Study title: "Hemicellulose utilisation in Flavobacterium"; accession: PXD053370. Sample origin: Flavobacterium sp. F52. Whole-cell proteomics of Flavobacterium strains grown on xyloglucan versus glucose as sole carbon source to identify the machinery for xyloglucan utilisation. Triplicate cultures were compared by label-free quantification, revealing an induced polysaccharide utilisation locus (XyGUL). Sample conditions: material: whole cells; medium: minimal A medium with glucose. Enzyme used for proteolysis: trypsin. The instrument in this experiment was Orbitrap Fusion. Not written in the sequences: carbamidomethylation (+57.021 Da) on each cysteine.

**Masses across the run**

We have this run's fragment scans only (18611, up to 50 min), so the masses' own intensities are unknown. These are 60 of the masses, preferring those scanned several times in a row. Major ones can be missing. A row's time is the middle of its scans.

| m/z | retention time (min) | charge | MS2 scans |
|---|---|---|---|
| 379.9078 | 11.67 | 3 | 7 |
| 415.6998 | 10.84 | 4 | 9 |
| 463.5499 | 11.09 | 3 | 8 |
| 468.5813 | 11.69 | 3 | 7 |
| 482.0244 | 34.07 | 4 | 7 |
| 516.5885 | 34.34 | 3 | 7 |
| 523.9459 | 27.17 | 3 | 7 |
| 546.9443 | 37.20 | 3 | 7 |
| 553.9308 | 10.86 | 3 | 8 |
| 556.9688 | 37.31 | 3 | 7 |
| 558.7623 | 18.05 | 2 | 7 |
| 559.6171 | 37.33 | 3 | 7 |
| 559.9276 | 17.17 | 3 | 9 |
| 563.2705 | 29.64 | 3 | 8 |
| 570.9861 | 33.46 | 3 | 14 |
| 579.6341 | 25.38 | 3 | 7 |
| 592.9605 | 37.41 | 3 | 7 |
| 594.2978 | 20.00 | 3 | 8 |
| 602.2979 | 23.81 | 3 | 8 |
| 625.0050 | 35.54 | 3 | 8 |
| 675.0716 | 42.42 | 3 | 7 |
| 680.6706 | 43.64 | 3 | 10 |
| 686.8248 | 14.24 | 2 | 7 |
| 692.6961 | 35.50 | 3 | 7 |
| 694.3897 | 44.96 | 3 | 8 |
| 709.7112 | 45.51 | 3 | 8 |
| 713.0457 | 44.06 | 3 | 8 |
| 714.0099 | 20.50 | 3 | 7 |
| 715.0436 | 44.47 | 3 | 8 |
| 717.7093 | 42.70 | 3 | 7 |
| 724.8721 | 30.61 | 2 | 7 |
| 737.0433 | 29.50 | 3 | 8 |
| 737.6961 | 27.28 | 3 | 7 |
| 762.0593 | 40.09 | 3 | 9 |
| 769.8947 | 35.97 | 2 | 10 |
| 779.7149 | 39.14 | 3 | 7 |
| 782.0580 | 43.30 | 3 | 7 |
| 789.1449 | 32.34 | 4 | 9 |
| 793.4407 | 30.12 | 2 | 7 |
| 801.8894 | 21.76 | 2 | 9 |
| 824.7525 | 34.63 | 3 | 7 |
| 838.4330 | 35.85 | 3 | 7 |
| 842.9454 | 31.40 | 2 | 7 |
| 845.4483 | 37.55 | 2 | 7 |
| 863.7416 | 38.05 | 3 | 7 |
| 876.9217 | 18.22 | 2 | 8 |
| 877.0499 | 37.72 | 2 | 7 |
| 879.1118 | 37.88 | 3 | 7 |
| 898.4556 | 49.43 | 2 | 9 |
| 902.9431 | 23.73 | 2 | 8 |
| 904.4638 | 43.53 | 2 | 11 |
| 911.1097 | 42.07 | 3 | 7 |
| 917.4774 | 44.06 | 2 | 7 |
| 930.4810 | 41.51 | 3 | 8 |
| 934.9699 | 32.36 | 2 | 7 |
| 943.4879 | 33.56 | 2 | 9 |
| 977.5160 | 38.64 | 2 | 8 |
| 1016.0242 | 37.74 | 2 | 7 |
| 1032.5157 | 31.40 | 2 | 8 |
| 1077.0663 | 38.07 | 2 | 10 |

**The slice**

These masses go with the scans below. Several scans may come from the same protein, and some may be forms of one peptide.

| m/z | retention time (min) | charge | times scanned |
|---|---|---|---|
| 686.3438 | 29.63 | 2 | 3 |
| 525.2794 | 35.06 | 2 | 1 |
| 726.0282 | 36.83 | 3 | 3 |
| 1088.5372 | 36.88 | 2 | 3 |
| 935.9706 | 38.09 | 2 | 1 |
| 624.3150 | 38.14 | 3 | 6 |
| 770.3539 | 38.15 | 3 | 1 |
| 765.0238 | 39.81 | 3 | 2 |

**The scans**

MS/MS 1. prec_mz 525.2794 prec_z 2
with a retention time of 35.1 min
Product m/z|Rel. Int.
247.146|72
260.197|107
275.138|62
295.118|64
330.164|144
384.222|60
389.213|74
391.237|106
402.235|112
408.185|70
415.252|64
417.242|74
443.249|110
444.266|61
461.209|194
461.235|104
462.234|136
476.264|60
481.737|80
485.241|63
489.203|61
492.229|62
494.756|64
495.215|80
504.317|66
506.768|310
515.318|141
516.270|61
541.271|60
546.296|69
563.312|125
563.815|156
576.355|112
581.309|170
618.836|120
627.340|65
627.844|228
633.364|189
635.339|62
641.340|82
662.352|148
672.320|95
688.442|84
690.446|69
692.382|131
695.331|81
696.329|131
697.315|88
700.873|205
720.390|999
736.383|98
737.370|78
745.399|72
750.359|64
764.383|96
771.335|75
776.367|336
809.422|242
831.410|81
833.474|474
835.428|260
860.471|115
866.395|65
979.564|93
Ranking:
1. DTLSEIMIK | almost certain
From: DUF4199 domain-containing protein (BB050_02394, A0AAC9D050, Flavobacterium anhuiense)
Ion assignments:
ion	m/z
y2	260.20
b3	330.16
y3	391.24
y7^2	417.24
int. LSEI	443.25
y4	504.32
p-H2O^2	516.27
y5	633.36
y6	720.39
y7	833.47

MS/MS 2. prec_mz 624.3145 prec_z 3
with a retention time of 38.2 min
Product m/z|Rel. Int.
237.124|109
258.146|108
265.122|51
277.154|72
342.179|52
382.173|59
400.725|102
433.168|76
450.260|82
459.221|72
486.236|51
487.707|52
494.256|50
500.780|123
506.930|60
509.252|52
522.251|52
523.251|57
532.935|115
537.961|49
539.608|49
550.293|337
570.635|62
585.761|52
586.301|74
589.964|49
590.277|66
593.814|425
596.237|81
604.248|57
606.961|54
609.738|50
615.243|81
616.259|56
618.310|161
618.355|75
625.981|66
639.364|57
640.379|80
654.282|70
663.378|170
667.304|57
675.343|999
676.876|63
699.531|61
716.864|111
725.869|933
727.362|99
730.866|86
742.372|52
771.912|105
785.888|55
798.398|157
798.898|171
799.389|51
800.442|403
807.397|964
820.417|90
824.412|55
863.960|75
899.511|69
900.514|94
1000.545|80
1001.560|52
Ranking:
1. SGIYTYGETVHIFVER | almost certain
From: 4-hydroxyphenylpyruvate dioxygenase (NU08_1716, A0A444W166, Flavobacterium anhuiense)
Ion assignments:
ion	m/z
b3	258.15
int. IY	277.15
y6^2	400.73
y7^2	450.26
y8^2	500.78
b5	522.25
y4	550.29
y10^2	593.81
p-H2O^3	618.31
y5	663.38
b6-H2O	667.30
y11^2	675.34
y12-H2O^2	716.86
y12^2	725.87
y13-H2O^2	798.40
y13-NH3^2	798.90
y6	800.44
y13^2	807.40
y14^2	863.96
y7	899.51
y8	1000.55

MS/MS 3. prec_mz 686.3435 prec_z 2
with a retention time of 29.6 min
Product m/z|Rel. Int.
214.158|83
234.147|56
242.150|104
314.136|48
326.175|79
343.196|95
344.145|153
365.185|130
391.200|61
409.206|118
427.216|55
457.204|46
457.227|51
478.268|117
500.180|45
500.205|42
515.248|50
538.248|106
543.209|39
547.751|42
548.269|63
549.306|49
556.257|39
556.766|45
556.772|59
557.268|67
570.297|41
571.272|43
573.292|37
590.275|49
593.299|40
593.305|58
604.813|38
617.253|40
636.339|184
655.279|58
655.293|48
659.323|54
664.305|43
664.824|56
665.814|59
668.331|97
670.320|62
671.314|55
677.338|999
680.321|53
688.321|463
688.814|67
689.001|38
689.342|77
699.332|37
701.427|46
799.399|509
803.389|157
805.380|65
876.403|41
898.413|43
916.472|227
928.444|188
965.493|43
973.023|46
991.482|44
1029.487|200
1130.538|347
Ranking:
1. QITTEYSALMSK | almost certain
From: 4-hydroxyphenylpyruvate dioxygenase (NU08_1716, A0A444W166, Flavobacterium anhuiense)
Ion assignments:
ion	m/z
a2	214.16
y2	234.15
b2	242.15
b3-NH3	326.18
b3	343.20
y3	365.19
y7-H2O^2	391.20
b4-NH3	427.22
y4	478.27
y9^2	515.25
y5	549.31
b5-NH3	556.26
y10-H2O^2	556.77
y10-NH3^2	557.27
b5	573.29
y6	636.34
p-H2O^2	677.34
y7	799.40
b7-H2O	805.38
b8-H2O	876.40
y8	928.44
y9	1029.49
y10	1130.54

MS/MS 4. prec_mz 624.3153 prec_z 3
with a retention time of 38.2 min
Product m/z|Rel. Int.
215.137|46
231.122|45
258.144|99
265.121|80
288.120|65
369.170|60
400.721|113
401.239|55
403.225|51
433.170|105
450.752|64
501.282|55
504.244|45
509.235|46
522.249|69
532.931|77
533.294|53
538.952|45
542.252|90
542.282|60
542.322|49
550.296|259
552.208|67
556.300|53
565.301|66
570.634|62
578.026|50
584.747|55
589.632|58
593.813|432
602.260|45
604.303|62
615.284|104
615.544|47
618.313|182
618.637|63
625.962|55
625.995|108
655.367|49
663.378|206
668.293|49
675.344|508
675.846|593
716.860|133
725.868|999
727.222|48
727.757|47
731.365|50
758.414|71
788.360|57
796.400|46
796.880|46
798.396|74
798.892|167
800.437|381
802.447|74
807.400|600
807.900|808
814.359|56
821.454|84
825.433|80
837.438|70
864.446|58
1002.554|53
Same precursor as scan 2 and at about the same time. Recurring here: that scan's y4, y5, y6, y6^2, y10^2, y11^2, y12^2 and y13^2.
Ranking:
1. SGIYTYGETVHIFVER | almost certain
From: 4-hydroxyphenylpyruvate dioxygenase (NU08_1716, A0A444W166, Flavobacterium anhuiense)
Ion assignments:
ion	m/z
b3	258.14
int. GET	288.12
y6^2	400.72
y3	403.23
b5-H2O	504.24
b5	522.25
y4	550.30
y9-H2O^2	556.30
y9^2	565.30
y10^2	593.81
p-H2O^3	618.31
p-NH3^3	618.64
y5	663.38
y11^2	675.34
y11^2 iso1	675.85
y12-H2O^2	716.86
y12^2	725.87
y13-H2O^2	798.40
y13-NH3^2	798.89
y6	800.44
y13^2	807.40
y13^2 iso1	807.90

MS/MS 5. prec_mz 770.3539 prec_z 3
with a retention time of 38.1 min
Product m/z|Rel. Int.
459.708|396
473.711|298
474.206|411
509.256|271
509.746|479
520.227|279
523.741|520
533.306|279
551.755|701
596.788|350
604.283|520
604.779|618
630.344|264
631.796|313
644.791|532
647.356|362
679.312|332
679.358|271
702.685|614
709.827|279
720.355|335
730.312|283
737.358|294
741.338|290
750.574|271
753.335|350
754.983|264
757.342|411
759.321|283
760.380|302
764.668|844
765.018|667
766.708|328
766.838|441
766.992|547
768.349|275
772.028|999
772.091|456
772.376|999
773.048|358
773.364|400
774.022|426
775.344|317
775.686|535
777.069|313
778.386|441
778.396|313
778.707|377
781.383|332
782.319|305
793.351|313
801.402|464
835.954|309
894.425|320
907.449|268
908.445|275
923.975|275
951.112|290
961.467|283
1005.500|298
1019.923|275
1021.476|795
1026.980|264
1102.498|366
Ranking:
1. YIDHM[Oxidation]VGNVGWNEMNTWVK | highly likely
From: 4-hydroxyphenylpyruvate dioxygenase (NU08_1716, A0A444W166, Flavobacterium anhuiense)
Ion assignments:
ion	m/z
b8^2	473.71
y4	533.31
b10^2	551.76
y9^2	604.28
y9^2 iso1	604.78
b11^2	644.79
y5	647.36
b6-H2O	757.34
y6-H2O	760.38
p-NH3^3	764.67
b6	775.34
y6	778.40
y7	907.45
y7 iso1	908.45
y8	1021.48
b10	1102.50

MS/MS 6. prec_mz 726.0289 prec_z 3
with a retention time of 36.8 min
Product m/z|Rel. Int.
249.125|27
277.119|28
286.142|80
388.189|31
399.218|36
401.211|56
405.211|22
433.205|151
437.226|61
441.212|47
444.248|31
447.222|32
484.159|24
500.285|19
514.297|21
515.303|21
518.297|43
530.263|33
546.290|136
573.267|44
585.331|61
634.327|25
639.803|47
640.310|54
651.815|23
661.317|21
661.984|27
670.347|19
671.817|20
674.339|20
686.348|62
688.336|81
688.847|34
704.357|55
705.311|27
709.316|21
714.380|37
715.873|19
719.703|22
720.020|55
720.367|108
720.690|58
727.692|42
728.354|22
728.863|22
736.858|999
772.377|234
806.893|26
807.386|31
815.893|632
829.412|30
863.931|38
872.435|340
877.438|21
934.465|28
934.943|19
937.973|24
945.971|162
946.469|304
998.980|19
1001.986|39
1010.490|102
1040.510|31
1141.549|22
Ranking:
1. GVEFLSAPPHTYYEAIPER | almost certain
From: 4-hydroxyphenylpyruvate dioxygenase (NU08_1716, A0A444W166, Flavobacterium anhuiense)
Ion assignments:
ion	m/z
int. EF-CO	249.13
int. EF	277.12
b3	286.14
y3	401.21
a4	405.21
b4	433.21
y4	514.30
a5	518.30
b5	546.29
y5	585.33
y10^2	639.80
y10^2 iso1	640.31
b7-H2O	686.35
y11^2	688.34
b7	704.36
y6	714.38
p-H2O^3	720.02
y12-NH3^2	728.35
y12^2	736.86
y13^2	772.38
y14-H2O^2	806.89
y14-NH3^2	807.39
y14^2	815.89
y15-NH3^2	863.93
y15^2	872.44
y7	877.44
y16^2	945.97
y16^2 iso1	946.47
y17-NH3^2	1001.99
y17^2	1010.49
y8	1040.51
y9	1141.55

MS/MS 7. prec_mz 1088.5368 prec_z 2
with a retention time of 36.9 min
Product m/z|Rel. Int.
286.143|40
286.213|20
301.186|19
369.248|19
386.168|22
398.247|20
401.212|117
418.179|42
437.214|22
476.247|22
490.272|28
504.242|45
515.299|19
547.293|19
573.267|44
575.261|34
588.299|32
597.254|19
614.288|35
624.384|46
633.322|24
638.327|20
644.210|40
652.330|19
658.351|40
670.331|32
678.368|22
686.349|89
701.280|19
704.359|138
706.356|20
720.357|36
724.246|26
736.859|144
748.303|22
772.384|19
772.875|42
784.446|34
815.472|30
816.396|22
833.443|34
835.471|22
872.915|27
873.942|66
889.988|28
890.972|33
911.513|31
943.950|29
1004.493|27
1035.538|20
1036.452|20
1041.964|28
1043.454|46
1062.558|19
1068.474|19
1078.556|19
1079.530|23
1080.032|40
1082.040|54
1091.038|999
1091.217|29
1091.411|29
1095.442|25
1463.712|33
Same neutral mass as scan 6, in a different charge state and at about the same time. Shared peaks include that scan's b3, b7, y3, y12^2 and y13^2.
Ranking:
1. GVEFLSAPPHTYYEAIPER | highly likely
From: 4-hydroxyphenylpyruvate dioxygenase (NU08_1716, A0A444W166, Flavobacterium anhuiense)
Ion assignments:
ion	m/z
b3	286.14
y3	401.21
b6	633.32
b7-H2O	686.35
b7	704.36
y12^2	736.86
y13^2	772.38
b10	1035.54
p-H2O^2	1079.53
p-NH3^2	1080.03

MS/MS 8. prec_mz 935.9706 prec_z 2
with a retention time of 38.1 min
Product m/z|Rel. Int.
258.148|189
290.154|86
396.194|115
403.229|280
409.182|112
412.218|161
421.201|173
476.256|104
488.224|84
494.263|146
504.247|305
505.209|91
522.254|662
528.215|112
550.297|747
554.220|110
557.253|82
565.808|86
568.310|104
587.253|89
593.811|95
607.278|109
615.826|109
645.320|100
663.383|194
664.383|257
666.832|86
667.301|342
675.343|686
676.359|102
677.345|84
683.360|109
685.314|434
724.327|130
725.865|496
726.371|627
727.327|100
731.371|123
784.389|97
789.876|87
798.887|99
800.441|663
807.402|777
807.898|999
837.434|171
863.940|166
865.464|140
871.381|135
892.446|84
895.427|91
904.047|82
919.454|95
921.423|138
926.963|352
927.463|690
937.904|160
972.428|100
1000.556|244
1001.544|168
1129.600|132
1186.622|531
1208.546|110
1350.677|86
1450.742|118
The same neutral mass as scan 4, at another charge and at about the same time. Shared peaks include scan 4's y3, y4, y5, y6, y10^2, y11^2, y12^2 and y13^2.
Ranking:
1. SGIYTYGETVHIFVER | almost certain
From: 4-hydroxyphenylpyruvate dioxygenase (NU08_1716, A0A444W166, Flavobacterium anhuiense)
Ion assignments:
ion	m/z
b3	258.15
y3	403.23
b4	421.20
a5	494.26
b5-H2O	504.25
b5	522.25
y4	550.30
y10^2	593.81
y5	663.38
y11-NH3^2	666.83
b6-H2O	667.30
y11^2	675.34
b6	685.31
b7-H2O	724.33
y12^2	725.87
y12^2 iso1	726.37
b14^2	784.39
y13-NH3^2	798.89
y6	800.44
y13^2	807.40
y13^2 iso1	807.90
y14^2	863.94
b8	871.38
y15^2	892.45
p-H2O^2	926.96
p-NH3^2	927.46
b9	972.43
y8	1000.56
y9	1129.60
y10	1186.62
b11	1208.55
y12	1450.74

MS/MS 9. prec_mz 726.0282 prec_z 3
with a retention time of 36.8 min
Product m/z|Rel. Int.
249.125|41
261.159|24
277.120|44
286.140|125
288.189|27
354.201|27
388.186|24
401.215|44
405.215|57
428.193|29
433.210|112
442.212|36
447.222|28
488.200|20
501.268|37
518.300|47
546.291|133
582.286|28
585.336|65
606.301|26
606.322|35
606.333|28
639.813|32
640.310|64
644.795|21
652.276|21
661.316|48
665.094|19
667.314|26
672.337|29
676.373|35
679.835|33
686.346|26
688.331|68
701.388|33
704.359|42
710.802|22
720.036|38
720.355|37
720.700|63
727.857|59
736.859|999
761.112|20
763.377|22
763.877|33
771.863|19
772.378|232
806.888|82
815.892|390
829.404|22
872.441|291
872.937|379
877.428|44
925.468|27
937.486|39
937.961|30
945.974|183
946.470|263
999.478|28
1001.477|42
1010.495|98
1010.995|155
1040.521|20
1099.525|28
Same precursor as scan 6 and at about the same time. The peaks in common include scan 6's y10^2, y11^2, y12^2, y13^2, y14^2, y15^2, y16^2 and y17^2.
Ranking:
1. GVEFLSAPPHTYYEAIPER | almost certain
From: 4-hydroxyphenylpyruvate dioxygenase (NU08_1716, A0A444W166, Flavobacterium anhuiense)
Ion assignments:
ion	m/z
int. EF-CO	249.13
int. FL	261.16
int. EF	277.12
b3	286.14
y3	401.22
a4	405.22
b4	433.21
a5	518.30
b5	546.29
y5	585.34
y10^2	639.81
y11-NH3^2	679.84
b7-H2O	686.35
y11^2	688.33
b7	704.36
p-H2O^3	720.04
p-NH3^3	720.36
y12-H2O^2	727.86
y12^2	736.86
y13-H2O^2	763.38
y13-NH3^2	763.88
y13^2	772.38
y14-H2O^2	806.89
y14^2	815.89
y15^2	872.44
y15^2 iso1	872.94
y7	877.43
y16^2	945.97
y16^2 iso1	946.47
b18^2	1001.48
y17^2	1010.50
y17^2 iso1	1011.00
y8	1040.52

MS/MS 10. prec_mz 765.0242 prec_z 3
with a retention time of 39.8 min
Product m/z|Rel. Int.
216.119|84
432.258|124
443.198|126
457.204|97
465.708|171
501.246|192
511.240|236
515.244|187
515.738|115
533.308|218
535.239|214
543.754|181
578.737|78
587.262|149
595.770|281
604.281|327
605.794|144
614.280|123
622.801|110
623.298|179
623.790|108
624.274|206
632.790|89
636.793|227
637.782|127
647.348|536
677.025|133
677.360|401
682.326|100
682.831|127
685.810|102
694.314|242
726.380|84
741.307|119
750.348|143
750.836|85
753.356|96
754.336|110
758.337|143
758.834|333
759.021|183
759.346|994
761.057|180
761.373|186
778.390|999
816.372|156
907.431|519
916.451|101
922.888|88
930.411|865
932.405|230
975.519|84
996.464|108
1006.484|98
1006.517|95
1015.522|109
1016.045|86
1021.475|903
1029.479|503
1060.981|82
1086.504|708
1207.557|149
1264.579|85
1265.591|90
Relative to scan 5, the neutral mass is about 15.99 Da lighter. Recurring here: that scan's y4, y5, y6, y7, y8 and y9^2. Moved by the same mass, divided by the ion's charge: scan 5's b6 to 759.35, b8^2 to 465.71, b10 to 1086.50, b10^2 to 543.75, b11^2 to 636.79.
Ranking:
1. YIDHMVGNVGWNEMNTWVK | almost certain
From: 4-hydroxyphenylpyruvate dioxygenase (NU08_1716, A0A444W166, Flavobacterium anhuiense)
Ion assignments:
ion	m/z
y3	432.26
b8^2	465.71
int. NTWV	501.25
y8^2	511.24
b9^2	515.24
y4	533.31
b10-NH3^2	535.24
b10^2	543.75
y9-NH3^2	595.77
y9^2	604.28
y10-H2O^2	623.79
y10-NH3^2	624.27
y10^2	632.79
b11^2	636.79
y5	647.35
y11^2	682.33
y11^2 iso1	682.83
b13^2	758.34
p-H2O^3	759.02
b6	759.35
y6	778.39
b7	816.37
y7	907.43
b16-NH3^2	922.89
b8	930.41
y8	1021.48
b9	1029.48
b10	1086.50
y9	1207.56
y10	1264.58
y10 iso1	1265.59

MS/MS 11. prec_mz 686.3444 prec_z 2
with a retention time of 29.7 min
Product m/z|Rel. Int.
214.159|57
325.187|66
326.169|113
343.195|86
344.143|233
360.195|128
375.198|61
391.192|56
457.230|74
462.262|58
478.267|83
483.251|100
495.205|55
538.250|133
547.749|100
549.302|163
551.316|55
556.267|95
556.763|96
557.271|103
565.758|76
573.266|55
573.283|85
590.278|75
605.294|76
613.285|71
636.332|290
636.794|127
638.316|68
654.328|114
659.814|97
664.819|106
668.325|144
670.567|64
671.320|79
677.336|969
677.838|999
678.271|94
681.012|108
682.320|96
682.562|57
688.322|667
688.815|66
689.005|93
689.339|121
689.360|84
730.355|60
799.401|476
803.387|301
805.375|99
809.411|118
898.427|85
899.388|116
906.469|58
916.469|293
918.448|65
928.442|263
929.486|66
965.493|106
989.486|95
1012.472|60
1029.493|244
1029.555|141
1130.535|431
Same precursor as scan 3 and at about the same time. The peaks in common include that scan's b5, y4, y5, y6, y7, y8, y9 and y10.
Ranking:
1. QITTEYSALMSK | almost certain
From: 4-hydroxyphenylpyruvate dioxygenase (NU08_1716, A0A444W166, Flavobacterium anhuiense)
Ion assignments:
ion	m/z
a2	214.16
b3-H2O	325.19
b3-NH3	326.17
b3	343.20
y7-H2O^2	391.19
y4	478.27
int. TTEY	495.21
y5	549.30
b5-NH3	556.27
y10-H2O^2	556.76
b5	573.28
y6	636.33
p-H2O^2	677.34
p-NH3^2	677.84
y7	799.40
b7-H2O	805.38
y8	928.44
b9-H2O	989.49
y9-NH3	1012.47
y9	1029.49
y10	1130.54

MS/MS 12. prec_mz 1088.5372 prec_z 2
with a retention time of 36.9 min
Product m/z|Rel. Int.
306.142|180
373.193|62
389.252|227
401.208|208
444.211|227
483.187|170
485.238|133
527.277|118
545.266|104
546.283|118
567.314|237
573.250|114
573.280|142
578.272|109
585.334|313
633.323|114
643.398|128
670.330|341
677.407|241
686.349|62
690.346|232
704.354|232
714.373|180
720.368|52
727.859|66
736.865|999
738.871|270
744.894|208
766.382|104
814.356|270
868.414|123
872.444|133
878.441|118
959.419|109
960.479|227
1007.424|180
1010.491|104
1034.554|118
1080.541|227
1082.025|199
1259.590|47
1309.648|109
The same precursor as scan 7 and at about the same time. Recurring here: that scan's b6, b7, y3 and y12^2.
Ranking:
1. GVEFLSAPPHTYYEAIPER | highly likely
From: 4-hydroxyphenylpyruvate dioxygenase (NU08_1716, A0A444W166, Flavobacterium anhuiense)
Ion assignments:
ion	m/z
y3	401.21
b5	546.28
y5-H2O	567.31
y5	585.33
b6	633.32
b7-H2O	686.35
b7	704.35
y6	714.37
y12-H2O^2	727.86
y12^2	736.87
y15^2	872.44
y17^2	1010.49

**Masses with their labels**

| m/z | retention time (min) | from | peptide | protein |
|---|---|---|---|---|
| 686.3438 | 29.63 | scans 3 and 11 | QITTEYSALMSK | 4-hydroxyphenylpyruvate dioxygenase (A0A444W166) |
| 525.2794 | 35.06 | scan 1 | DTLSEIMIK | DUF4199 domain-containing protein (A0AAC9D050) |
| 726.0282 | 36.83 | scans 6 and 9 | GVEFLSAPPHTYYEAIPER | 4-hydroxyphenylpyruvate dioxygenase (A0A444W166) |
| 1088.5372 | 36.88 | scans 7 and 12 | GVEFLSAPPHTYYEAIPER | 4-hydroxyphenylpyruvate dioxygenase (A0A444W166) |
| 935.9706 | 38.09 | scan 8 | SGIYTYGETVHIFVER | 4-hydroxyphenylpyruvate dioxygenase (A0A444W166) |
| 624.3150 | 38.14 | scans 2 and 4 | SGIYTYGETVHIFVER | 4-hydroxyphenylpyruvate dioxygenase (A0A444W166) |
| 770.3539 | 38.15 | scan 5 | YIDHM[Oxidation]VGNVGWNEMNTWVK | 4-hydroxyphenylpyruvate dioxygenase (A0A444W166) |
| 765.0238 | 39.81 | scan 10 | YIDHMVGNVGWNEMNTWVK | 4-hydroxyphenylpyruvate dioxygenase (A0A444W166) |

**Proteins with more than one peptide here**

- Scans 2, 3, 4, 5, 6, 7, 8, 9, 10, 11 and 12: 4 peptides of 4-hydroxyphenylpyruvate dioxygenase (NU08_1716, A0A444W166, Flavobacterium anhuiense). These scans cover residues 142-157, 184-202, 220-231 and 289-307 of its 386 residues.